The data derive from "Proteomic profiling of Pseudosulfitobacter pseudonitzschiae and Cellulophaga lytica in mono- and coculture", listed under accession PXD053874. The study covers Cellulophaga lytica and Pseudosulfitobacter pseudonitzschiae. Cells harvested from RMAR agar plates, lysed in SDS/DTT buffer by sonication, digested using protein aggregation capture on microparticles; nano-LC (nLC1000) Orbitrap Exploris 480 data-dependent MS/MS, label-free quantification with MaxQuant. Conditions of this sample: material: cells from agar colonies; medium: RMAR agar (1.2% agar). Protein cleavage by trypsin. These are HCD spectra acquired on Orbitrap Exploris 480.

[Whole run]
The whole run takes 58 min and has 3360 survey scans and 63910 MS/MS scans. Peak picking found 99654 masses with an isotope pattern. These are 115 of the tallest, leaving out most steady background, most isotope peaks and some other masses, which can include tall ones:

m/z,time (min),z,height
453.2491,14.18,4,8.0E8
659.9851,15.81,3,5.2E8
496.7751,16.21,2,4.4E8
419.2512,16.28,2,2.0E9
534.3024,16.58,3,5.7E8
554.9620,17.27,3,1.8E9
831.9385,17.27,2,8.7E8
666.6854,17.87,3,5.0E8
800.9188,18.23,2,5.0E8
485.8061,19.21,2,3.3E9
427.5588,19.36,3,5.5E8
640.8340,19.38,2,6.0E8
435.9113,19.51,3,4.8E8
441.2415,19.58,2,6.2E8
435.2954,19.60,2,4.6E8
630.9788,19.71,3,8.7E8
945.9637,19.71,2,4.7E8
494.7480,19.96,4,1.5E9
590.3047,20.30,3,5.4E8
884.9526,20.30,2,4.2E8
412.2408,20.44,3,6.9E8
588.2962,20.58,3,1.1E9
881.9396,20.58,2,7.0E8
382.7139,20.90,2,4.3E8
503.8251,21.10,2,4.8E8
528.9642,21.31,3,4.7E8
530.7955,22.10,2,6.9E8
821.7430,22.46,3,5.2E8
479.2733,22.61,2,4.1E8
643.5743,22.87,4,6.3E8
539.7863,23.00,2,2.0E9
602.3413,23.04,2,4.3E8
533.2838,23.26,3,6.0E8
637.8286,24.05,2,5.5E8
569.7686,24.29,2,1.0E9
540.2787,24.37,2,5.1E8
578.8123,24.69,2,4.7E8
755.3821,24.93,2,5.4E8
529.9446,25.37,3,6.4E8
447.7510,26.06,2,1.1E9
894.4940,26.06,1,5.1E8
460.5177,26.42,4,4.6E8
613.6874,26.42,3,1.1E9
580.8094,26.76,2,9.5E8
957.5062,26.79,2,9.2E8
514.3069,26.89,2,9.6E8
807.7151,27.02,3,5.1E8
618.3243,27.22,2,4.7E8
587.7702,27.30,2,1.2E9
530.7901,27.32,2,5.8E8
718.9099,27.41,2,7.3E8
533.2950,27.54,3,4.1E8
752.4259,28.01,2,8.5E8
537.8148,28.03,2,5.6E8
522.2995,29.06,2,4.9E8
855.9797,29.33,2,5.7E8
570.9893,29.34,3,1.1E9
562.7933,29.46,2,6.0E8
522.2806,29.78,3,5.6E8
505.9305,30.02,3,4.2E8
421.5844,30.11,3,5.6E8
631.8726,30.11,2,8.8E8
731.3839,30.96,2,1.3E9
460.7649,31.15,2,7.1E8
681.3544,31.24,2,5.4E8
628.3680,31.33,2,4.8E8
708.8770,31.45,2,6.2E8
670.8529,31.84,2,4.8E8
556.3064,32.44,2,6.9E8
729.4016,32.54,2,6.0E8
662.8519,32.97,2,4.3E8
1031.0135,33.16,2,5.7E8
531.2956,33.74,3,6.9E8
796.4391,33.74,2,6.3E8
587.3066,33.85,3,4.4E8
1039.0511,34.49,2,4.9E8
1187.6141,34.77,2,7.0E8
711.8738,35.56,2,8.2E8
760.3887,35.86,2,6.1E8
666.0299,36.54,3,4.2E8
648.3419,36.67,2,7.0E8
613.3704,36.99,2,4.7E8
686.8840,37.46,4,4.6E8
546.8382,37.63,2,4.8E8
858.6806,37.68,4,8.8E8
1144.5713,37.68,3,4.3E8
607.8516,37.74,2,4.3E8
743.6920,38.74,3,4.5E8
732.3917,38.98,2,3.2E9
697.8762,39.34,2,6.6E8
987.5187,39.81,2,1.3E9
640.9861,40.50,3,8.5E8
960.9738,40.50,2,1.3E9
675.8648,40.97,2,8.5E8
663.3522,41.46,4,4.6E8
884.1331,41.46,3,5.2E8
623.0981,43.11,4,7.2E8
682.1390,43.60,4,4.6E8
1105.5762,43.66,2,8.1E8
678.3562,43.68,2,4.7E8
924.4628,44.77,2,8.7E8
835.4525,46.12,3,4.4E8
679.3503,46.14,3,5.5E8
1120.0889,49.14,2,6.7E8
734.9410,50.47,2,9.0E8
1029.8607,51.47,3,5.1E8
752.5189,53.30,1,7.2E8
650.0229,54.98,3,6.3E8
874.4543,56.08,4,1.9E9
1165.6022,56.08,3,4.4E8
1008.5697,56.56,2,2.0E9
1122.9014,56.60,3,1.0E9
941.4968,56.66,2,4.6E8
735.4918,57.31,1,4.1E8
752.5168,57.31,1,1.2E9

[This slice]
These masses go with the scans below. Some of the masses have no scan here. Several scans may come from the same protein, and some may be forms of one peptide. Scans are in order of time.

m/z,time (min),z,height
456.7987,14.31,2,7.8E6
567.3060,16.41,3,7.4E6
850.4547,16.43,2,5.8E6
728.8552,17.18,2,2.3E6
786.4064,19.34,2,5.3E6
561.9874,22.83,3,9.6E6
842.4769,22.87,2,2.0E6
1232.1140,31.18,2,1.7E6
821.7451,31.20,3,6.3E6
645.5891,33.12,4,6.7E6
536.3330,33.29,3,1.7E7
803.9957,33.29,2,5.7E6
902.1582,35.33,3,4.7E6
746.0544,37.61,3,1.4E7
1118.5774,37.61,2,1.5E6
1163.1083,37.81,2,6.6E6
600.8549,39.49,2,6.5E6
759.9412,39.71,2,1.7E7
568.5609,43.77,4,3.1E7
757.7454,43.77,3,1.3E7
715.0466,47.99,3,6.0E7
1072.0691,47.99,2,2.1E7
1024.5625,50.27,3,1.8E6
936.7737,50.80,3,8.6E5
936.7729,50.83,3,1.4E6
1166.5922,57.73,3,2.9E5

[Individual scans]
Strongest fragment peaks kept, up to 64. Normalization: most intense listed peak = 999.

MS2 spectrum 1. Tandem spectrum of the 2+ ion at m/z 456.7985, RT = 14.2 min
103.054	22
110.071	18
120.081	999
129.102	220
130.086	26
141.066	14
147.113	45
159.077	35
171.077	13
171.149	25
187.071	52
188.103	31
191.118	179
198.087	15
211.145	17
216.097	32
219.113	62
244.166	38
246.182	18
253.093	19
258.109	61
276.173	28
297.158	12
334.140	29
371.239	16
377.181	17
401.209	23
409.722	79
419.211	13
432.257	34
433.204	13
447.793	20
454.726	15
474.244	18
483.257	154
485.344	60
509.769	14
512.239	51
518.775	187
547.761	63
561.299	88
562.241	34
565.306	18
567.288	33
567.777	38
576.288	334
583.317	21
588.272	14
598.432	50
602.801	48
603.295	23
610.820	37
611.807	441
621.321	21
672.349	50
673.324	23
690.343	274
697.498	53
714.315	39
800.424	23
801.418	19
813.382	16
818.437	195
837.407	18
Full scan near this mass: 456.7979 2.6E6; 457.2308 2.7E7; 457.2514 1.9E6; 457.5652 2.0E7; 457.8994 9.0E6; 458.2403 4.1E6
Ranked matches: {"NTVLPLKK": "good, 90%"}
Marked peaks: 129.102 y1-H2O | 130.086 y1-NH3 | 147.113 y1 | 188.103 a2 | 198.087 b2-H2O | 216.097 b2 | 297.158 b3-H2O | 447.793 precursor-H2O(2+) | 485.344 y4 | 598.432 y5 | 697.498 y6

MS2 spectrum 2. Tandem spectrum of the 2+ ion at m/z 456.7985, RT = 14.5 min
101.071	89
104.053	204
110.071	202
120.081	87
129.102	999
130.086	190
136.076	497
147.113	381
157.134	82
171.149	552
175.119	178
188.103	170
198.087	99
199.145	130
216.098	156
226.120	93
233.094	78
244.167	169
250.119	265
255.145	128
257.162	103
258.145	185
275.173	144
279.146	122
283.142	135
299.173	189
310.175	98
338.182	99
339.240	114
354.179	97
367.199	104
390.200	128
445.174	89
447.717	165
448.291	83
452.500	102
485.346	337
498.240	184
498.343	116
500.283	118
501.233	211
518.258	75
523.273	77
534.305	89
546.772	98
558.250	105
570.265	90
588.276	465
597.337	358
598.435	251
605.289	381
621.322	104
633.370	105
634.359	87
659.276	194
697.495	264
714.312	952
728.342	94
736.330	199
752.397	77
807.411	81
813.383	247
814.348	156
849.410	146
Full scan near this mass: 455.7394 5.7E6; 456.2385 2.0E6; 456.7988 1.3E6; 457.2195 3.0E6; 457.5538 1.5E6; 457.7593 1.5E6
The same precursor as scan 1 and at about the same time. Shared peaks include scan 1's b2, y1, y4, y5 and y6.
Ranked matches: {"NTVLPLKK": "firm, 98%"}
Marked peaks: 129.102 y1-H2O | 130.086 y1-NH3 | 147.113 y1 | 188.103 a2 | 198.087 b2-H2O | 216.098 b2 | 448.291 precursor-NH3(2+) | 485.346 y4 | 598.435 y5 | 697.495 y6
Probably mixed in: NYDKLMSQDQK (3+, m/z 457.22): 275.173 y2 | 390.200 y3 | 518.258 y4 | 605.289 y5 | 736.330 y6 | 849.410 y7

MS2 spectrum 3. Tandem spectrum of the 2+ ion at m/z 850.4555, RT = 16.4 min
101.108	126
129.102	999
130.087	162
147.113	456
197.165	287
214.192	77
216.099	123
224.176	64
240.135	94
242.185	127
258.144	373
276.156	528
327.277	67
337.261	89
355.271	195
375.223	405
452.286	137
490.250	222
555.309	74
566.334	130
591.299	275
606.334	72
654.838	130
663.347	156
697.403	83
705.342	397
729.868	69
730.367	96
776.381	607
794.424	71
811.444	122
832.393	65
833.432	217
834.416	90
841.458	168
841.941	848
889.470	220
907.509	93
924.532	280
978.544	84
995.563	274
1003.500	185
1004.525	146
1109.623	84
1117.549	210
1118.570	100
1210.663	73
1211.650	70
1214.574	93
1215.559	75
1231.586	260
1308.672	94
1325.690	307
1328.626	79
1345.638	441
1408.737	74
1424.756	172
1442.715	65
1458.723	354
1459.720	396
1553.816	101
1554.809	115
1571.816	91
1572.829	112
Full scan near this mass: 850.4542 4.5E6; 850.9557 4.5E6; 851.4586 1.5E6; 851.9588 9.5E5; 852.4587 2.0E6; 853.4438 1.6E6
Ranked matches: {"KILNNNNLANTDVEK": "firm, 99%"}
Marked peaks: 101.108 a1 | 129.102 y1-H2O | 130.087 y1-NH3 | 147.113 y1 | 214.192 a2 | 216.099 internal NT | 224.176 b2-H2O | 242.185 b2 | 258.144 y2-H2O | 276.156 y2 | 327.277 a3 | 337.261 b3-H2O | 355.271 b3 | 375.223 y3 | 452.286 b4-NH3 | 490.250 y4 | 555.309 b10(2+) | 566.334 b5-NH3 | 591.299 y5 | 654.838 b12-NH3(2+) | 663.347 b12(2+) | 697.403 b6 | 705.342 y6 | 729.868 y13(2+) | 730.367 y13(2+) iso1 | 776.381 y7 | 794.424 b7-NH3 | 811.444 b7 | 841.458 precursor-H2O(2+) | 841.941 precursor-NH3(2+) | 889.470 y8 | 907.509 b8-NH3 | 924.532 b8 | 978.544 b9-NH3 | 995.563 b9 | 1003.500 y9 | 1109.623 b10 | 1117.549 y10 | 1210.663 b11 | 1214.574 y11-NH3 | 1231.586 y11 | 1308.672 b12-NH3 | 1325.690 b12 | 1328.626 y12-NH3 | 1345.638 y12 | 1424.756 b13 | 1458.723 y13 | 1459.720 y13 iso1 | 1553.816 b14 | 1554.809 b14 iso1 | 1571.816 y14 | 1572.829 y14 iso1

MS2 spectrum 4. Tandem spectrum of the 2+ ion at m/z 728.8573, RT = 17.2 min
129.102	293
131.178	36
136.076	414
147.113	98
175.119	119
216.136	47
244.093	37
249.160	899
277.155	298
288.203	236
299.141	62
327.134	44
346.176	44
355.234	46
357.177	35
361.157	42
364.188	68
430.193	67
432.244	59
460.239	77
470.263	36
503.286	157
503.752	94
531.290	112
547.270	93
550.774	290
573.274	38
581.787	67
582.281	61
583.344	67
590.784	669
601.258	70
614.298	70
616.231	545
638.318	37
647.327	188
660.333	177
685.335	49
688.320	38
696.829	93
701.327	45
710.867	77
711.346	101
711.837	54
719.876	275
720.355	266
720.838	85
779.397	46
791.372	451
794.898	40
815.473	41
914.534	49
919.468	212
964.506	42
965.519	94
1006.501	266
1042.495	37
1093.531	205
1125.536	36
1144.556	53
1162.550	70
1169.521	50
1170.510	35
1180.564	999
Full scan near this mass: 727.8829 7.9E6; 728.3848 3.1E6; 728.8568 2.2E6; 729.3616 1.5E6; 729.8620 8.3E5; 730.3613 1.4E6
Ranked matches: {"YISSSKMENEIR": "firm, 99%"}
Marked peaks: 136.076 imm(Y) | 175.119 y1 | 216.136 internal SK | 244.093 internal EN | 249.160 a2 | 277.155 b2 | 288.203 y2 | 346.176 b3-H2O | 357.177 internal NEI | 364.188 b3 | 460.239 y7(2+) | 503.752 y8(2+) | 531.290 y4 | 547.270 y9(2+) | 590.784 y10(2+) | 638.318 y11-H2O(2+) | 647.327 y11(2+) | 660.333 y5 | 791.372 y6 | 919.468 y7 | 1006.501 y8 | 1093.531 y9 | 1162.550 y10-H2O | 1169.521 b10 | 1180.564 y10

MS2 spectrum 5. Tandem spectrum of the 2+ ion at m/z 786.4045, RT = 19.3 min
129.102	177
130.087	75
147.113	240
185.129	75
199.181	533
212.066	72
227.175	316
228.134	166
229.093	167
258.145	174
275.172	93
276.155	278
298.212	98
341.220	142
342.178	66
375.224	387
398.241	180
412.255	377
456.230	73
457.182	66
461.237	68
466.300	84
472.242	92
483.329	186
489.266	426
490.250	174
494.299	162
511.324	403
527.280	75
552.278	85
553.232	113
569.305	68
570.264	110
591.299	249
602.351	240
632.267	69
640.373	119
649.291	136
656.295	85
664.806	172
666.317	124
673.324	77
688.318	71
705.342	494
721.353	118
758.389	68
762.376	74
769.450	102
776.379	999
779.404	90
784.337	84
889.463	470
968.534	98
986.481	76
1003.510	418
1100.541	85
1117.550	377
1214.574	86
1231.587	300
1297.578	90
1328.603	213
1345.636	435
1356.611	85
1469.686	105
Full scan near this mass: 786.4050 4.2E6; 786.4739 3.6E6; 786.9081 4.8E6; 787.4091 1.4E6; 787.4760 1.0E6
Relative to scan 3, the neutral mass is about 128.10 Da lighter. Shared peaks include scan 3's y5, y6, y7, y8, y9, y10, y11 and y12. Moved by the same mass: that scan's b3 to 227.175 (b2 here), b6 to 569.305 (b5 here).
Ranked matches: {"ILNNNNLANTDVEK": "firm, 99%"}
Marked peaks: 129.102 y1-H2O | 130.087 y1-NH3 | 147.113 y1 | 185.129 internal LA | 199.181 a2 | 227.175 b2 | 228.134 internal LN | 229.093 internal NN | 258.145 y2-H2O | 276.155 y2 | 341.220 b3 | 342.178 internal LNN | 375.224 y3 | 457.182 internal NNNN | 472.242 y4-H2O | 490.250 y4 | 552.278 b5-NH3 | 569.305 b5 | 591.299 y5 | 664.806 y12-NH3(2+) | 666.317 b6-NH3 | 673.324 y12(2+) | 688.318 y6-NH3 | 705.342 y6 | 721.353 y13-NH3(2+) | 776.379 y7 | 779.404 b7-NH3 | 889.463 y8 | 986.481 y9-NH3 | 1003.510 y9 | 1117.550 y10 | 1214.574 y11-NH3 | 1231.587 y11 | 1328.603 y12-NH3 | 1345.636 y12

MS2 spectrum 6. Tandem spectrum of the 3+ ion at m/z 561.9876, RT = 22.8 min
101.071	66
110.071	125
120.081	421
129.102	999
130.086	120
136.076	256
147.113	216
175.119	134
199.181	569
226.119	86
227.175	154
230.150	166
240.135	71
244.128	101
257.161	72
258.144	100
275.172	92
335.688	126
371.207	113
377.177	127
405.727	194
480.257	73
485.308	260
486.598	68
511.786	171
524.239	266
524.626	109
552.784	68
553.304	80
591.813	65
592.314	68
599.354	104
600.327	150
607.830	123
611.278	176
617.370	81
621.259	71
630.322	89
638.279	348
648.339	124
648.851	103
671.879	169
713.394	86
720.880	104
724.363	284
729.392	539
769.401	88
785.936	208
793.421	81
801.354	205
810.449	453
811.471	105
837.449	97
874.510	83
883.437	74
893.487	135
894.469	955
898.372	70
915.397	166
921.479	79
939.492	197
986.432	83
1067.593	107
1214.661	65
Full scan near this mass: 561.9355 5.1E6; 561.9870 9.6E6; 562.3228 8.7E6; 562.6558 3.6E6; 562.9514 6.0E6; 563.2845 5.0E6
Ranked matches: {"LLDKFKEPNNPLQK": "firm, 99%"}
Marked peaks: 101.071 imm(Q) | 120.081 imm(F) | 129.102 y1-H2O | 130.086 y1-NH3 | 147.113 y1 | 199.181 a2 | 227.175 b2 | 244.128 internal DK | 257.161 y2-H2O | 258.144 y2-NH3 | 275.172 y2 | 405.727 y7(2+) | 485.308 y4 | 486.598 y12(3+) | 591.813 b10-NH3(2+) | 592.314 b10-NH3(2+) iso1 | 599.354 y5 | 600.327 b10(2+) | 607.830 y10(2+) | 617.370 b5 | 648.851 b11(2+) | 671.879 y11(2+) | 713.394 y6 | 720.880 y12-NH3(2+) | 729.392 y12(2+) | 785.936 y13(2+) | 793.421 y7-NH3 | 810.449 y7 | 874.510 b7 | 921.479 y8-H2O | 939.492 y8 | 1067.593 y9 | 1214.661 y10

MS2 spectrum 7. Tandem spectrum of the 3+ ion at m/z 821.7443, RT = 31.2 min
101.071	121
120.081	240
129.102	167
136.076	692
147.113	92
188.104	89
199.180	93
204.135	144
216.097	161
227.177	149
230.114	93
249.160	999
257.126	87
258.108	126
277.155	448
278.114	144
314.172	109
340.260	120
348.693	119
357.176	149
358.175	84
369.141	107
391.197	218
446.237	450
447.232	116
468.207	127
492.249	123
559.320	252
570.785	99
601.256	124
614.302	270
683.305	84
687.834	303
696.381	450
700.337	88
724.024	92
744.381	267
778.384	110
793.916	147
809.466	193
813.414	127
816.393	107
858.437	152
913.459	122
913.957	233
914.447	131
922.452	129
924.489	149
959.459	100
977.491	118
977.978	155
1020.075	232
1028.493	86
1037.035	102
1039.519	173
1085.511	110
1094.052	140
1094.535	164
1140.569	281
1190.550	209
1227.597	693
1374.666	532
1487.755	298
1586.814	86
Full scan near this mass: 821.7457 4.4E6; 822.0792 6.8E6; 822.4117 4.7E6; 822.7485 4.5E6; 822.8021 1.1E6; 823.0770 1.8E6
Ranked matches: {"IYNTQQEVLFSTDDIHINQGK": "firm, 99%"}
Marked peaks: 101.071 imm(Q) | 120.081 imm(F) | 129.102 y1-H2O | 136.076 imm(Y) | 147.113 y1 | 188.104 internal NT-CO | 204.135 y2 | 216.097 internal NT | 230.114 internal TQ | 249.160 a2 | 257.126 internal QQ | 258.108 internal QE | 277.155 b2 | 278.114 internal YN | 348.693 y6(2+) | 357.176 internal QEV | 358.175 internal TQQ | 391.197 b3 | 446.237 y4 | 492.249 b4 | 559.320 y5 | 570.785 y10(2+) | 614.302 y11(2+) | 687.834 y12(2+) | 696.381 y6 | 744.381 y13(2+) | 793.916 y14(2+) | 809.466 y7 | 858.437 y15(2+) | 913.459 y16-H2O(2+) | 913.957 y16-NH3(2+) | 924.489 y8 | 959.459 b8-NH3 | 977.491 y17-H2O(2+) | 977.978 y17-NH3(2+) | 1028.493 y18-NH3(2+) | 1039.519 y9 | 1094.052 y19(2+) | 1140.569 y10 | 1227.597 y11 | 1374.666 y12 | 1487.755 y13 | 1586.814 y14

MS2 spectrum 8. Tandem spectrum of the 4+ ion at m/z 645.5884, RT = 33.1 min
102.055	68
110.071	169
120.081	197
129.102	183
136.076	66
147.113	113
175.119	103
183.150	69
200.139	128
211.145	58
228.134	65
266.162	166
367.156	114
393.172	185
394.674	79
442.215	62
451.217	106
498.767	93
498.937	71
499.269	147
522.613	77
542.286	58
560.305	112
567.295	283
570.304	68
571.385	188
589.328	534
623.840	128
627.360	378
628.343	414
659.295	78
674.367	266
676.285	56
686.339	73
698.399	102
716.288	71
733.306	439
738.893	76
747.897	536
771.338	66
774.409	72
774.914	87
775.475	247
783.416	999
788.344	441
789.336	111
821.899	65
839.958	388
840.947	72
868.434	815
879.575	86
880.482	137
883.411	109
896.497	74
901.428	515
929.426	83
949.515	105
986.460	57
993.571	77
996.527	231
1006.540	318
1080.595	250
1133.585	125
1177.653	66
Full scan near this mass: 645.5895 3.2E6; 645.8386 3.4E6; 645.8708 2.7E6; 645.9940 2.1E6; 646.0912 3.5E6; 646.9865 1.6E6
Ranked matches: {"NTKDAEELIAFTLHKPTQGFYR": "firm, 99%"}
Marked peaks: 102.055 imm(E) | 110.071 imm(H) | 120.081 imm(F) | 136.076 imm(Y) | 175.119 y1 | 266.162 internal HK | 394.674 b7(2+) | 442.215 b8-H2O(2+) | 451.217 b8(2+) | 498.767 y8(2+) | 498.937 y12(3+) | 499.269 internal FTLH | 522.613 y13(3+) | 560.305 y14(3+) | 567.295 y9(2+) | 623.840 y10(2+) | 659.295 b6 | 674.367 y11(2+) | 738.893 y12-H2O(2+) | 747.897 y12(2+) | 774.409 y13-H2O(2+) | 774.914 y13-H2O(2+) iso1 | 783.416 y13(2+) | 788.344 b7 | 839.958 y14(2+) | 868.434 y7 | 883.411 b8-H2O | 896.497 y15(2+) | 901.428 b8 | 996.527 y8 | 1133.585 y9

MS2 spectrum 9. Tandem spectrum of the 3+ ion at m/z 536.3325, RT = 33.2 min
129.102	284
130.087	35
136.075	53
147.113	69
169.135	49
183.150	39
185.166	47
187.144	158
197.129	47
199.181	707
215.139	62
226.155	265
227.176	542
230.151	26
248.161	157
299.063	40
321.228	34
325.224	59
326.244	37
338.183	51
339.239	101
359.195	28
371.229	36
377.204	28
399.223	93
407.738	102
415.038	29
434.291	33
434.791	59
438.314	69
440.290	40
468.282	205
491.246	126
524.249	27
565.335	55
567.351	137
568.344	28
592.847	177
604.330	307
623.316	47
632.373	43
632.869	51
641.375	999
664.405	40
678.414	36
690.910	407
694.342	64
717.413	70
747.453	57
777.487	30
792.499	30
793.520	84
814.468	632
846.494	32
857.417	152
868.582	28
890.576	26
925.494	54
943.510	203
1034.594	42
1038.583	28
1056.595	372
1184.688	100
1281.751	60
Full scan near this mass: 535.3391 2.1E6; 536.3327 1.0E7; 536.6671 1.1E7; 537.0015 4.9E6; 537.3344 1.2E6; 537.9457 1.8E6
Ranked matches: {"LLVPKLEPILNETK": "firm, 99%"}
Marked peaks: 129.102 y1-H2O | 130.087 y1-NH3 | 147.113 y1 | 169.135 internal VP-CO | 197.129 internal VP | 199.181 a2 | 226.155 internal PK | 227.176 b2 | 230.151 y2-H2O | 248.161 y2 | 325.224 internal VPK | 326.244 b3 | 339.239 internal PKL | 359.195 y3-H2O | 371.229 internal KLE | 377.204 y3 | 399.223 y7-NH3(2+) | 407.738 y7(2+) | 468.282 internal PKLE | 491.246 y4 | 565.335 internal PKLEP | 592.847 y10(2+) | 604.330 y5 | 632.373 y11-H2O(2+) | 641.375 y11(2+) | 690.910 y12(2+) | 717.413 y6 | 747.453 y13(2+) | 793.520 b7 | 814.468 y7 | 890.576 b8 | 925.494 y8-H2O | 943.510 y8 | 1038.583 y9-H2O | 1056.595 y9 | 1184.688 y10 | 1281.751 y11

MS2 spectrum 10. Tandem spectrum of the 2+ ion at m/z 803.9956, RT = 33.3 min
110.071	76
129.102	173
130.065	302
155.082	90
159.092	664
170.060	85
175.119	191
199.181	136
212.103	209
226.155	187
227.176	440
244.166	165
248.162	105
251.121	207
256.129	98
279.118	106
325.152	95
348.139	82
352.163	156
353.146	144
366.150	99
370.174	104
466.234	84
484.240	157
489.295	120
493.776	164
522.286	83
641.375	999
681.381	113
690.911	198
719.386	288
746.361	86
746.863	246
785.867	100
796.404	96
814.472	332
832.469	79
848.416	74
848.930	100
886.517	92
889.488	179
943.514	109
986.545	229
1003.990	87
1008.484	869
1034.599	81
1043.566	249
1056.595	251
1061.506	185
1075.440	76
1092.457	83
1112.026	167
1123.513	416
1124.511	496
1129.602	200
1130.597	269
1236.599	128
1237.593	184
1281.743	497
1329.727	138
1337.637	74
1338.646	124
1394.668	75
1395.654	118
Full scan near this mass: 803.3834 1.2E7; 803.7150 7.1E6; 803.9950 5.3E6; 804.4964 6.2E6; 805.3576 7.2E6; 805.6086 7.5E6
The same neutral mass as scan 9, at another charge and at about the same time. The peaks in common include that scan's b2, y2, y7, y8, y9, y11, y11(2+) and y12(2+).
Ranked matches: {"LLVPKLEPILNETK": "good, 90%"}
Marked peaks: 129.102 y1-H2O | 199.181 a2 | 227.176 b2 | 248.162 y2 | 641.375 y11(2+) | 690.911 y12(2+) | 814.472 y7 | 943.514 y8 | 1056.595 y9 | 1281.743 y11
Probably mixed in: WTDFYHNQWSGPGLTEWKR (3+, m/z 803.38): 175.119 y1 | 489.295 y3 | 719.386 y5 | 832.469 y6 | 889.488 y7 | 986.545 y8 | 1043.566 y9 | 1092.457 b8 | 1130.597 y10

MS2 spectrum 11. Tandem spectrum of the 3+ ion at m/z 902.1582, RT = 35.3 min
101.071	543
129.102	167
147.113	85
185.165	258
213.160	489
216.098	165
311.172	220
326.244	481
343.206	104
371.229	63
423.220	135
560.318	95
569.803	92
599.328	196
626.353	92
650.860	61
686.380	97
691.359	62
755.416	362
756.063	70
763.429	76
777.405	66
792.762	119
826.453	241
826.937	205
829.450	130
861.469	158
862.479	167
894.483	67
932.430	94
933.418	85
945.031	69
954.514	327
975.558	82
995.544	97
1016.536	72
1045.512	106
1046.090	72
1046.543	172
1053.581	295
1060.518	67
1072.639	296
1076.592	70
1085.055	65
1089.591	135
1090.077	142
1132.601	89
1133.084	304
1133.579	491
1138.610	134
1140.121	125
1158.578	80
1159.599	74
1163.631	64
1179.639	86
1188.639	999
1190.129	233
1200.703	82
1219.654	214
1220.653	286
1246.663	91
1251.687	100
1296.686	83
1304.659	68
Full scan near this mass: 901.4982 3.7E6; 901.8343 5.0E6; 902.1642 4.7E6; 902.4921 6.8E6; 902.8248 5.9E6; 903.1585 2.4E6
Ranked matches: {"ISQPTSTTTAATSEKQPLVNLIFEK": "firm, 99%"}
Marked peaks: 101.071 imm(Q) | 129.102 y1-H2O | 147.113 y1 | 311.172 b3-H2O | 423.220 y3 | 763.429 y6 | 792.762 y22(3+) | 894.483 y16(2+) | 945.031 y17(2+) | 995.544 y18(2+) | 1046.090 y19(2+) | 1072.639 y9 | 1085.055 b21(2+) | 1089.591 y20(2+) | 1132.601 b22-H2O(2+) | 1133.084 b22-NH3(2+) | 1133.579 b22-NH3(2+) iso1 | 1140.121 y21(2+) | 1179.639 y22-H2O(2+) | 1188.639 y22(2+) | 1200.703 y10

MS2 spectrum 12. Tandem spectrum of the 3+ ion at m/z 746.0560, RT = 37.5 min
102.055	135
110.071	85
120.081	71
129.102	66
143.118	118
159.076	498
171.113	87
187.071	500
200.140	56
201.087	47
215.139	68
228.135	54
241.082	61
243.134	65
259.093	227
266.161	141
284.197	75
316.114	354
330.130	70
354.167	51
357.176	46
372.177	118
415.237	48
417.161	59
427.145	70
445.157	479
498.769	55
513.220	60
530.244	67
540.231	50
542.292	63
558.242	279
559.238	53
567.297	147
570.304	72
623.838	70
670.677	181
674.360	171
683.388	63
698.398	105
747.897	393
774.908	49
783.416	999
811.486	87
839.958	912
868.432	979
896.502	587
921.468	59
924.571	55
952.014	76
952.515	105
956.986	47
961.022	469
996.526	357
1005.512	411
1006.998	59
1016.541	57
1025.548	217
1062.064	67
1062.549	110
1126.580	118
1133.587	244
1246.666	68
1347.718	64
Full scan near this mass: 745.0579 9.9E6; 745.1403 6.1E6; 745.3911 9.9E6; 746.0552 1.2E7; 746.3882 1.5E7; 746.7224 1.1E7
Compared with scan 8, the neutral mass is about 343.18 Da lighter. The peaks in common include that scan's y9, y9(2+), y10(2+), y11(2+), y12(2+), y13(2+), y14(2+) and y15(2+). Moved by the same mass: scan 8's b6 to 316.114 (b3 here), b7 to 445.157 (b4 here), b8 to 558.242 (b5 here).
Ranked matches: {"DAEELIAFTLHKPTQGFYR": "firm, 99%"}
Marked peaks: 102.055 imm(E) | 110.071 imm(H) | 120.081 imm(F) | 159.076 a2 | 187.071 b2 | 201.087 internal AE | 215.139 internal TL | 241.082 internal EE-H2O | 243.134 internal EL | 259.093 internal EE | 266.161 internal HK | 316.114 b3 | 330.130 internal AEE | 354.167 internal EEL-H2O | 372.177 internal EEL | 417.161 a4 | 427.145 b4-H2O | 445.157 b4 | 498.769 y8(2+) | 530.244 a5 | 540.231 b5-H2O | 558.242 b5 | 567.297 y9(2+) | 623.838 y10(2+) | 674.360 y11(2+) | 747.897 y12(2+) | 774.908 b14-H2O(2+) | 783.416 y13(2+) | 839.958 y14(2+) | 868.432 y7 | 896.502 y15(2+) | 952.014 y16-H2O(2+) | 952.515 y16-NH3(2+) | 961.022 y16(2+) | 996.526 y8 | 1016.541 y17-H2O(2+) | 1025.548 y17(2+) | 1133.587 y9 | 1246.666 y10 | 1347.718 y11

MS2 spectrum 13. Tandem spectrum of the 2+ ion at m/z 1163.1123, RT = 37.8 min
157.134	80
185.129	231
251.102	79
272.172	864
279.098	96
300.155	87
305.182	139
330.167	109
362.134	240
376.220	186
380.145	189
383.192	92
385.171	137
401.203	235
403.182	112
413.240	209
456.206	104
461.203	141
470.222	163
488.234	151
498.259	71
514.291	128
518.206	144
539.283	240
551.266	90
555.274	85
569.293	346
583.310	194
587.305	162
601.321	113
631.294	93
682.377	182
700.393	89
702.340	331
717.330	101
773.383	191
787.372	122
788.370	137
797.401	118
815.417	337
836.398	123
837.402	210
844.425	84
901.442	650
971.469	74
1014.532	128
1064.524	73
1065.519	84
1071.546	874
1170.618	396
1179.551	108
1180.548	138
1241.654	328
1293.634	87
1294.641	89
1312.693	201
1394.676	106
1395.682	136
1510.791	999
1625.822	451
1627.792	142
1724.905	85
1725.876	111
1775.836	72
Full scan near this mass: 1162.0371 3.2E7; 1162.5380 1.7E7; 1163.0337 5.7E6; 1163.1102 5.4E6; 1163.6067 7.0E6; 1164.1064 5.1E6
Ranked matches: {"IAIDTSVDPTAAVGIGAAYYAGTK": "good, 90%"}
Marked peaks: 157.134 a2 | 185.129 b2 | 300.155 internal AID | 305.182 y3 | 330.167 internal IDT | 376.220 y4 | 385.171 internal DPTA | 401.203 internal AIDT | 403.182 internal DTSV | 413.240 b4 | 514.291 b5 | 539.283 y5 | 583.310 b6-H2O | 601.321 b6 | 682.377 b7-H2O | 700.393 b7 | 702.340 y6 | 773.383 y7 | 797.401 b8-H2O | 815.417 b8 | 844.425 y8 | 901.442 y9 | 1014.532 y10 | 1071.546 y11 | 1170.618 y12 | 1241.654 y13 | 1312.693 y14 | 1510.791 y16 | 1625.822 y17

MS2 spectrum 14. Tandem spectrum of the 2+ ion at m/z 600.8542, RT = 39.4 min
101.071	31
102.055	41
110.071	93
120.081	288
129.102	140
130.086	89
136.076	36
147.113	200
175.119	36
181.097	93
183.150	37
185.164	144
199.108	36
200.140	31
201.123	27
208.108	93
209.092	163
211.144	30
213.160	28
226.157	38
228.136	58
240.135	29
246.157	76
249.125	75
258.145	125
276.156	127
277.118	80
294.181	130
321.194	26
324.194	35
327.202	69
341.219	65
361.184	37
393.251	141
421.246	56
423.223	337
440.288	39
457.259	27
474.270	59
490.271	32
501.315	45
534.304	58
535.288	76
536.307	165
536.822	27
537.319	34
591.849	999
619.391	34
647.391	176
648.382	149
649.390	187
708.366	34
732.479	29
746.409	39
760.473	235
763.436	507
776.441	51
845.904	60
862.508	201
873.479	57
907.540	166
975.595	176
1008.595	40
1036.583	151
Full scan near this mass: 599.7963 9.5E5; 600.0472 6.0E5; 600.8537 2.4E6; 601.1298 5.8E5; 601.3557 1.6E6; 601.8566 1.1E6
Against scan 11, this peptide measures about 1503.76 Da lighter. Shared peaks include that scan's y1, y3 and y6.
Ranked matches: {"QPLVNLIFEK": "firm, 99%"}
Marked peaks: 101.071 a1 | 102.055 imm(E) | 120.081 imm(F) | 129.102 y1-H2O | 130.086 y1-NH3 | 147.113 y1 | 183.150 internal PL-CO | 185.164 internal LV-CO | 200.140 internal NL-CO | 208.108 b2-H2O | 209.092 b2-NH3 | 211.144 internal PL | 213.160 internal LV | 228.136 internal NL | 249.125 internal FE-CO | 258.145 y2-H2O | 276.156 y2 | 277.118 internal FE | 321.194 b3-H2O | 327.202 internal LVN | 341.219 internal NLI | 421.246 b4-NH3 | 423.223 y3 | 440.288 internal LVNL | 534.304 b5-H2O | 535.288 b5-NH3 | 536.307 y4 | 536.822 y9(2+) | 537.319 y9(2+) iso1 | 591.849 precursor-H2O(2+) | 647.391 b6-H2O | 649.390 y5 | 746.409 y6-NH3 | 760.473 b7-H2O | 763.436 y6 | 862.508 y7 | 907.540 b8-H2O | 975.595 y8 | 1036.583 b9-H2O

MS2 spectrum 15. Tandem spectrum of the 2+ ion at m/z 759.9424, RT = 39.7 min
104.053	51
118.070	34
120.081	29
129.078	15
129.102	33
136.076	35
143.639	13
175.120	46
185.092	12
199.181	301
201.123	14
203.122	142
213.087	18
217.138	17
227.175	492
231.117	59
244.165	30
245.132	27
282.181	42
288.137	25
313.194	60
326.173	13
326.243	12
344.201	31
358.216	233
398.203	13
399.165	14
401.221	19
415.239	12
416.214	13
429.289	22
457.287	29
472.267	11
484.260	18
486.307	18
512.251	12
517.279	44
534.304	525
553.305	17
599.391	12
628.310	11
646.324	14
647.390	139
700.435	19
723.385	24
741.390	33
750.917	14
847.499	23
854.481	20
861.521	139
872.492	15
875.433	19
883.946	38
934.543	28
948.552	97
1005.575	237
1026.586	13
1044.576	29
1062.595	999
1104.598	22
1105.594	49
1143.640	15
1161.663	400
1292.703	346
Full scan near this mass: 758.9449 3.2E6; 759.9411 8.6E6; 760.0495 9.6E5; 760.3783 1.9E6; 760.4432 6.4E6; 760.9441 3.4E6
Ranked matches: {"IIMVGGSTLIPYVR": "firm, 99%"}
Marked peaks: 104.053 imm(M) | 136.076 imm(Y) | 175.120 y1 | 199.181 a2 | 203.122 internal MV-CO | 217.138 internal IM-CO | 227.175 b2 | 231.117 internal MV | 245.132 internal IM | 288.137 internal MVG | 344.201 internal IMV | 358.216 b3 | 401.221 internal IMVG | 429.289 a4 | 457.287 b4 | 517.279 y4-NH3 | 534.304 y4 | 647.390 y5 | 741.390 b8-H2O | 854.481 b9-H2O | 861.521 y7 | 872.492 b9 | 948.552 y8 | 1005.575 y9 | 1044.576 y10-H2O | 1062.595 y10 | 1161.663 y11 | 1292.703 y12

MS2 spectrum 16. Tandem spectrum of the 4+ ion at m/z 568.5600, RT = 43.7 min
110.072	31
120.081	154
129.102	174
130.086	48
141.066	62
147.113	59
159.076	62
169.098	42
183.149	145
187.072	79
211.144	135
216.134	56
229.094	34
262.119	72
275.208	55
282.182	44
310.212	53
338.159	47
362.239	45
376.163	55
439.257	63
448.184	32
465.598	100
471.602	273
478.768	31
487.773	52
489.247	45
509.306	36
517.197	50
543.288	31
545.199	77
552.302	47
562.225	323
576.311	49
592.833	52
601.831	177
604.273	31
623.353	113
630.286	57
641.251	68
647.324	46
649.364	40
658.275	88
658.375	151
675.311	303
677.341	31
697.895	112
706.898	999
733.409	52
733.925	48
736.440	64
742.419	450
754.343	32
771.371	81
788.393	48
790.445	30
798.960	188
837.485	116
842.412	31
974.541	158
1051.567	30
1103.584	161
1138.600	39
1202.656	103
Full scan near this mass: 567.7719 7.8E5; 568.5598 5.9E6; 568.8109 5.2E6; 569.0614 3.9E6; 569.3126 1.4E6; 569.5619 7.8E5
Ranked matches: {"ADFNNLLAPLVEHTINFSKK": "firm, 99%"}
Marked peaks: 110.072 imm(H) | 120.081 imm(F) | 129.102 y1-H2O | 130.086 y1-NH3 | 147.113 y1 | 159.076 a2 | 169.098 internal AP | 183.149 internal PL-CO | 187.072 b2 | 211.144 internal PL | 216.134 internal SK | 229.094 internal NN | 262.119 internal FN | 275.208 y2 | 282.182 internal LAP | 310.212 internal PLV | 362.239 y3 | 376.163 internal FNN | 439.257 y11(3+) | 448.184 b4 | 471.602 y12(3+) | 478.768 y8-H2O(2+) | 487.773 y8(2+) | 489.247 internal FNNL | 509.306 y4 | 543.288 y9-H2O(2+) | 545.199 b5-NH3 | 552.302 y9(2+) | 562.225 b5 | 576.311 internal PLVEH | 592.833 y10-H2O(2+) | 601.831 y10(2+) | 623.353 y5 | 649.364 y11-H2O(2+) | 658.375 y11(2+) | 675.311 b6 | 697.895 y12-H2O(2+) | 706.898 y12(2+) | 733.409 y13-H2O(2+) | 736.440 y6 | 742.419 y13(2+) | 771.371 b7-NH3 | 788.393 b7 | 790.445 y14-NH3(2+) | 798.960 y14(2+) | 837.485 y7 | 842.412 b8-NH3 | 974.541 y8 | 1051.567 b10-H2O | 1103.584 y9 | 1202.656 y10

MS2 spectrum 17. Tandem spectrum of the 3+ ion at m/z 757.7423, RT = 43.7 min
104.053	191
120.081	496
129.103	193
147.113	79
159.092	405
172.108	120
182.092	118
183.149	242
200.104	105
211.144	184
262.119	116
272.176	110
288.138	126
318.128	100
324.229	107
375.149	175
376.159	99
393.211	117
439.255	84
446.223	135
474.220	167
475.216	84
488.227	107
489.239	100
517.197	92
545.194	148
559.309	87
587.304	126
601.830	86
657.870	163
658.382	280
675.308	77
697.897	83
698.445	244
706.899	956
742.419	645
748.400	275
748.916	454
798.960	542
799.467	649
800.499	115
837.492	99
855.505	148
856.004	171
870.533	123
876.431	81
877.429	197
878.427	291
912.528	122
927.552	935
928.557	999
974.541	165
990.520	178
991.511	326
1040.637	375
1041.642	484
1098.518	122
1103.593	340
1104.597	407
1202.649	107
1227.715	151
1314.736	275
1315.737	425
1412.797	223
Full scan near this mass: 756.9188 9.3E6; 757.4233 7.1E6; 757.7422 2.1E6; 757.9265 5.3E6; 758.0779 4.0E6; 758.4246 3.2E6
Same neutral mass as scan 16, in a different charge state and at about the same time. The peaks in common include scan 16's y8, y9, y10, y10(2+), y11(2+), y12(2+), y13(2+) and y14(2+).
Ranked matches: {"ADFNNLLAPLVEHTINFSKK": "firm, 99%"}
Marked peaks: 120.081 imm(F) | 129.103 y1-H2O | 147.113 y1 | 439.255 internal PLVE | 545.194 b5-NH3 | 601.830 y10(2+) | 658.382 y11(2+) | 675.308 b6 | 697.897 y12-H2O(2+) | 706.899 y12(2+) | 742.419 y13(2+) | 798.960 y14(2+) | 799.467 y14(2+) iso1 | 837.492 y7 | 855.505 y15(2+) | 856.004 y15(2+) iso1 | 912.528 y16(2+) | 974.541 y8 | 1103.593 y9 | 1104.597 y9 iso1 | 1202.649 y10 | 1315.737 y11 | 1412.797 y12

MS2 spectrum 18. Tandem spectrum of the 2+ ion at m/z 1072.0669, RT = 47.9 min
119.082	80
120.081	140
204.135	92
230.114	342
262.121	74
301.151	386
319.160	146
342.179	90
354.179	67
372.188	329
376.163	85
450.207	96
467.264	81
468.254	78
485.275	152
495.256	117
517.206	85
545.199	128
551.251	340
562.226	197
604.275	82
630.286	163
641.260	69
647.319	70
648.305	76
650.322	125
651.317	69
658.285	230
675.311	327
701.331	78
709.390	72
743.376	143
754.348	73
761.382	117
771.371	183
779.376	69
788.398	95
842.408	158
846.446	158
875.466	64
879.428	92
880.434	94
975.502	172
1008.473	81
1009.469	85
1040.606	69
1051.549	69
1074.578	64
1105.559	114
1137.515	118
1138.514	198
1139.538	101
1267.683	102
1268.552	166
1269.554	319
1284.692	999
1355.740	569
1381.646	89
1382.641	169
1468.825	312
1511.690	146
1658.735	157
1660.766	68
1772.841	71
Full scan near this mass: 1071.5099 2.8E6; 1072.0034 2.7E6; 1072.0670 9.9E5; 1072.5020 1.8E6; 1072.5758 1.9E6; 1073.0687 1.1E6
Relative to scan 17, the neutral mass is about 128.09 Da lighter. Recurring here: that scan's b6. Shifted by that mass: that scan's y7 to 709.390 (y6 here), y8 to 846.446 (y7 here), y9 to 975.502 (y8 here), y10 to 1074.578 (y9 here), y12 to 1284.692 (y11 here).
Ranked matches: {"ADFNNLLAPLVEHTINFSK": "firm, 99%"}
Marked peaks: 120.081 imm(F) | 262.121 internal FN | 342.179 internal NNL | 376.163 internal FNN | 495.256 y4 | 545.199 b5-NH3 | 562.226 b5 | 647.319 a6 | 658.285 b6-NH3 | 675.311 b6 | 709.390 y6 | 771.371 b7-NH3 | 788.398 b7 | 842.408 b8-NH3 | 846.446 y7 | 975.502 y8 | 1051.549 b10-H2O | 1074.578 y9 | 1267.683 y11-NH3 | 1284.692 y11 | 1355.740 y12 | 1468.825 y13
Probably mixed in: TQAALFEIMEETQVTMDGK (2+, m/z 1071.51): 204.135 y2 | 230.114 b2 | 301.151 b3 | 319.160 y3 | 372.188 b4 | 450.207 y4 | 485.275 b5 | 551.251 y5 | 650.322 y6 | 761.382 b7 | 879.428 y8 | 1008.473 y9 | 1137.515 y10 | 1268.552 y11 | 1381.646 y12

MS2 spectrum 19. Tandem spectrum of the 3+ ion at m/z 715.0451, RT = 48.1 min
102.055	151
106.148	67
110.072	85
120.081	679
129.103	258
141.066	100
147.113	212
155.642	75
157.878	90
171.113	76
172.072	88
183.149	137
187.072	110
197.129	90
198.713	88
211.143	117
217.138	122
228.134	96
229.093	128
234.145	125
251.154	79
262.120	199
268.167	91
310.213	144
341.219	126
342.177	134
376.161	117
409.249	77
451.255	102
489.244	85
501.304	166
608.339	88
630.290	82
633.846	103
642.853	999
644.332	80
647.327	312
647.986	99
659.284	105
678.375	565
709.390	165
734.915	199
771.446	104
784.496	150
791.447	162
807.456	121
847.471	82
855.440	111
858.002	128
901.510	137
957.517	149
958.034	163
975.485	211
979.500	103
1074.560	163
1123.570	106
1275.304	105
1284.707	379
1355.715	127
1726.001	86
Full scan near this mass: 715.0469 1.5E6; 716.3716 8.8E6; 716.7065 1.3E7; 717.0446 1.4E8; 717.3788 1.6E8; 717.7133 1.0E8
The same neutral mass as scan 18, at another charge and at about the same time. Recurring here: scan 18's y6, y8, y9, y11 and y12.
Ranked matches: {"ADFNNLLAPLVEHTINFSK": "firm, 99%"}
Marked peaks: 102.055 imm(E) | 110.072 imm(H) | 120.081 imm(F) | 129.103 y1-H2O | 147.113 y1 | 183.149 internal PL-CO | 187.072 b2 | 211.143 internal PL | 228.134 internal NL | 229.093 internal NN | 234.145 y2 | 262.120 internal FN | 310.213 internal PLV | 341.219 internal NLL | 342.177 internal NNL | 376.161 internal FNN | 489.244 internal FNNL | 608.339 y5 | 633.846 y11-H2O(2+) | 642.853 y11(2+) | 678.375 y12(2+) | 709.390 y6 | 734.915 y13(2+) | 791.447 y14(2+) | 975.485 y8 | 1074.560 y9 | 1284.707 y11 | 1355.715 y12

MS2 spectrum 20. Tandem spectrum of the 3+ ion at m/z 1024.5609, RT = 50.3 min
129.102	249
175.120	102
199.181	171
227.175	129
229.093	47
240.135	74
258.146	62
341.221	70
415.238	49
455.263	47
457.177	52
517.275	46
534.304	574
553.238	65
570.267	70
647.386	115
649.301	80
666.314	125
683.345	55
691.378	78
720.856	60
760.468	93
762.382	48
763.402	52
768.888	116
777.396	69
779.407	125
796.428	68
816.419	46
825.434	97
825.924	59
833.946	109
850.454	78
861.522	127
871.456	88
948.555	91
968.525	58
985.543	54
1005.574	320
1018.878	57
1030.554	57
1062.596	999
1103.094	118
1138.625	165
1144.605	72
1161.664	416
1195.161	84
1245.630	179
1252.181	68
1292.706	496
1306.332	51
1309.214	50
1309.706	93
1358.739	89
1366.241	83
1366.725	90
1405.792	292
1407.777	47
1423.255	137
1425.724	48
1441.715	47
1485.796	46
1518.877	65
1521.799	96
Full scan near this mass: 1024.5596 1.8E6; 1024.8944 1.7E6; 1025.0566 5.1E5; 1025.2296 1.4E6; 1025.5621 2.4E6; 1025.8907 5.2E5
Relative to scan 5, the neutral mass is about 1499.87 Da heavier. The peaks in common include scan 5's b2 and b3. Moved by the same mass, divided by the ion's charge: that scan's y12(2+) to 1423.255 (y26(2+) here).
Ranked matches: {"ILNNNNLANTDVEKIIMVGGSTLIPYVR": "firm, 99%"}
Marked peaks: 175.120 y1 | 199.181 a2 | 227.175 b2 | 229.093 internal NN | 240.135 internal EK-H2O | 258.146 internal EK | 341.221 b3 | 455.263 b4 | 457.177 internal NNNN | 517.275 y4-NH3 | 534.304 y4 | 647.386 y5 | 666.314 b6-NH3 | 683.345 b6 | 760.468 y6 | 768.888 b14-NH3(2+) | 777.396 b14(2+) | 779.407 b7-NH3 | 796.428 b7 | 825.434 b15-NH3(2+) | 833.946 b15(2+) | 850.454 b8-NH3 | 861.522 y7 | 948.555 y8 | 1005.574 y9 | 1018.878 precursor-NH3(3+) | 1062.596 y10 | 1103.094 y20(2+) | 1138.625 y21(2+) | 1161.664 y11 | 1195.161 y22(2+) | 1252.181 y23(2+) | 1292.706 y12 | 1309.214 y24(2+) | 1309.706 b25-NH3(2+) | 1366.241 y25(2+) | 1405.792 y13 | 1423.255 y26(2+) | 1425.724 b13 | 1518.877 y14
Probably mixed in: LPFGLYITNSVQEEIGLR (2+, m/z 1025.06): 415.238 b4 | 691.378 b6 | 1030.554 y9 | 1144.605 y10 | 1358.739 y12 | 1521.799 y13

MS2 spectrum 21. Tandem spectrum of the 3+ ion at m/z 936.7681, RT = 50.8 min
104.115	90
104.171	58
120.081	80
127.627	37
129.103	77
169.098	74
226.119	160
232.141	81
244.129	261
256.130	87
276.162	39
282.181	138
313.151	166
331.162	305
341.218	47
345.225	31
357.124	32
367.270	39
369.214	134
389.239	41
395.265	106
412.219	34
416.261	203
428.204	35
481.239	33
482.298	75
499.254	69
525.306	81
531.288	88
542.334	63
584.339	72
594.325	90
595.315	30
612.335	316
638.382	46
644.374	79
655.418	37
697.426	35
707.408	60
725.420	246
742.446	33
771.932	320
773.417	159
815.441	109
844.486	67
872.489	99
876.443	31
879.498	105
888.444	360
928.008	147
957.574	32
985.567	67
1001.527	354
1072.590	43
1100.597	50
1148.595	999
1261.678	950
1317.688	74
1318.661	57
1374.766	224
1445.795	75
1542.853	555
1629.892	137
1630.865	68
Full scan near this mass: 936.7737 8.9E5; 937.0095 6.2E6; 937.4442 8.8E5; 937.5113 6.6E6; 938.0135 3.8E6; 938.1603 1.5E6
Ranked matches: {"EMNVLDNEGDNFLGGMDIDNLIIEK": "tentative, 60%"}
Marked peaks: 120.081 imm(F) | 129.103 y1-H2O | 276.162 y2 | 357.124 b3-H2O | 389.239 y3 | 844.486 y7 | 957.574 y8 | 1072.590 y9 | 1317.688 y12

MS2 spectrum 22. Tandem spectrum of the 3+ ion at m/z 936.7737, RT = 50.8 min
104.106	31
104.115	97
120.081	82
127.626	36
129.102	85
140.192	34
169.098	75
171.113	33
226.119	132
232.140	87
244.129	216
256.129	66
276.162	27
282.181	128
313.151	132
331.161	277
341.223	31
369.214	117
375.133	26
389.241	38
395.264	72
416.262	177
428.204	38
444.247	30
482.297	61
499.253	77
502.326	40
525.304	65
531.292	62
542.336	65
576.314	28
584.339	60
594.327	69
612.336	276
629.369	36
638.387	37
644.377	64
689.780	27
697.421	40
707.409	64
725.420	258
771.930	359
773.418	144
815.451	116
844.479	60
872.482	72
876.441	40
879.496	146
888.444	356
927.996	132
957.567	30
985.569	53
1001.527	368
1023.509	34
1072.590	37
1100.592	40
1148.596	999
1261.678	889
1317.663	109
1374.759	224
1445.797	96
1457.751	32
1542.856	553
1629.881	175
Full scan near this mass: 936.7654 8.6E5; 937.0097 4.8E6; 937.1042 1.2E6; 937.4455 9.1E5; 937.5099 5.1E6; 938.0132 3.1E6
Ranked matches: {"EMNVLDNEGDNFLGGMDIDNLIIEK": "good, 90%"}
Marked peaks: 120.081 imm(F) | 129.102 y1-H2O | 375.133 b3 | 389.241 y3 | 502.326 y4 | 844.479 y7 | 957.567 y8 | 1072.590 y9 | 1317.663 y12
Probably mixed in: DKSPAIIFIDEIDAIGR (2+, m/z 937.01): 232.140 y2 | 244.129 b2 | 331.161 b3 | 416.262 y4 | 499.253 b5 | 531.292 y5 | 612.336 b6 | 644.377 y6 | 725.420 b7 | 773.418 y7 | 888.444 y8 | 985.569 b9 | 1001.527 y9 | 1148.596 y10 | 1261.678 y11 | 1374.759 y12 | 1445.797 y13 | 1457.751 b13 | 1542.856 y14 | 1629.881 y15

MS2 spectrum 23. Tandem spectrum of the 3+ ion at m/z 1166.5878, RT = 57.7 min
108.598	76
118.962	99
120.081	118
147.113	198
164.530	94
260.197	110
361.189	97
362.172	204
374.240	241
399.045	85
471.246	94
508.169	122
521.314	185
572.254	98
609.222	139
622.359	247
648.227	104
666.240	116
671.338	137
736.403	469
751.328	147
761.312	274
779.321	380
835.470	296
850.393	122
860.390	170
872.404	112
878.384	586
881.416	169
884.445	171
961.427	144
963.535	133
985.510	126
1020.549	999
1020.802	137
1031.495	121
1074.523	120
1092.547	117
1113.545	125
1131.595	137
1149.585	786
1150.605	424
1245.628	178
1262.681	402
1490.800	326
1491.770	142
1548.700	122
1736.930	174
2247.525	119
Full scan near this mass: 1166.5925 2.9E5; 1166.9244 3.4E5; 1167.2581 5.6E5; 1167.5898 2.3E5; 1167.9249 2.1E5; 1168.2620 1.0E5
Ranked matches: {"DGGYDTGLVTLENNVNVFVDLLEGQVNTFNLK": "firm, 99%"}
Marked peaks: 120.081 imm(F) | 147.113 y1 | 260.197 y2 | 361.189 internal NVF | 362.172 internal FVD | 374.240 y3 | 471.246 internal DLLE | 508.169 b5 | 521.314 y4 | 609.222 b6 | 622.359 y5 | 648.227 b7-H2O | 666.240 b7 | 736.403 y6 | 751.328 a8 | 761.312 b8-H2O | 779.321 b8 | 835.470 y7 | 850.393 a9 | 860.390 b9-H2O | 878.384 b9 | 961.427 b10-H2O | 963.535 y8 | 1020.549 y9 | 1074.523 b11-H2O | 1131.595 y10-H2O | 1149.585 y10 | 1262.681 y11 | 1490.800 y13 | 1548.700 b15 | 1736.930 y15

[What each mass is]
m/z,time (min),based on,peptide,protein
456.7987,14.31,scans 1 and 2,NTVLPLKK,Heat shock protein 70 (F0REX0)
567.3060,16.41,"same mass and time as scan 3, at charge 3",KILNNNNLANTDVEK,Heat shock protein 70 (F0REX0)
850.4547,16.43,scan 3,KILNNNNLANTDVEK,Heat shock protein 70 (F0REX0)
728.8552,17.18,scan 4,YISSSKMENEIR,Heat shock protein 70 (F0REX0)
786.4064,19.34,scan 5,ILNNNNLANTDVEK,Heat shock protein 70 (F0REX0)
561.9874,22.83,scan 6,LLDKFKEPNNPLQK,Heat shock protein 70 (F0REX0)
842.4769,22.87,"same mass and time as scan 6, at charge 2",LLDKFKEPNNPLQK,Heat shock protein 70 (F0REX0)
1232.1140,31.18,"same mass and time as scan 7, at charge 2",IYNTQQEVLFSTDDIHINQGK,Heat shock protein 70 (F0REX0)
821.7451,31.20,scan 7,IYNTQQEVLFSTDDIHINQGK,Heat shock protein 70 (F0REX0)
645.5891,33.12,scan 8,NTKDAEELIAFTLHKPTQGFYR,Heat shock protein 70 (F0REX0)
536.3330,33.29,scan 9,LLVPKLEPILNETK,Heat shock protein 70 (F0REX0)
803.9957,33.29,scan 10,LLVPKLEPILNETK,Heat shock protein 70 (F0REX0)
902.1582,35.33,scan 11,ISQPTSTTTAATSEKQPLVNLIFEK,Heat shock protein 70 (F0REX0)
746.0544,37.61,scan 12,DAEELIAFTLHKPTQGFYR,Heat shock protein 70 (F0REX0)
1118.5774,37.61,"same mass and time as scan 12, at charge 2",DAEELIAFTLHKPTQGFYR,Heat shock protein 70 (F0REX0)
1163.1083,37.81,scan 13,IAIDTSVDPTAAVGIGAAYYAGTK,Heat shock protein 70 (F0REX0)
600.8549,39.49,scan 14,QPLVNLIFEK,Heat shock protein 70 (F0REX0)
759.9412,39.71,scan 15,IIMVGGSTLIPYVR,Heat shock protein 70 (F0REX0)
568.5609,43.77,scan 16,ADFNNLLAPLVEHTINFSKK,Heat shock protein 70 (F0REX0)
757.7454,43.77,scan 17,ADFNNLLAPLVEHTINFSKK,Heat shock protein 70 (F0REX0)
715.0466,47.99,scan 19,ADFNNLLAPLVEHTINFSK,Heat shock protein 70 (F0REX0)
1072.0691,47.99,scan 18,ADFNNLLAPLVEHTINFSK,Heat shock protein 70 (F0REX0)
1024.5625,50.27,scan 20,ILNNNNLANTDVEKIIMVGGSTLIPYVR,Heat shock protein 70 (F0REX0)
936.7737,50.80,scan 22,EMNVLDNEGDNFLGGMDIDNLIIEK,Heat shock protein 70 (F0REX0)
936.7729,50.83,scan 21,EMNVLDNEGDNFLGGMDIDNLIIEK (uncertain),"Heat shock protein 70 (F0REX0), if the peptide is right"
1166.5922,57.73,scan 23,DGGYDTGLVTLENNVNVFVDLLEGQVNTFNLK,Heat shock protein 70 (F0REX0)

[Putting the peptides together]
- Scans 1, 2, 3, 4, 5, 6, 7, 8, 9, 10, 11, 12, 13, 14, 15, 16, 17, 18, 19, 20, 22 and 23: 18 peptides of Heat shock protein 70 (Celly_2124, F0REX0). These scans cover residues 191-243, 285-332, 341-364, 373-419, 424-476, 509-516 and 608-619 of its 831 residues. Scan 21 may belong here too.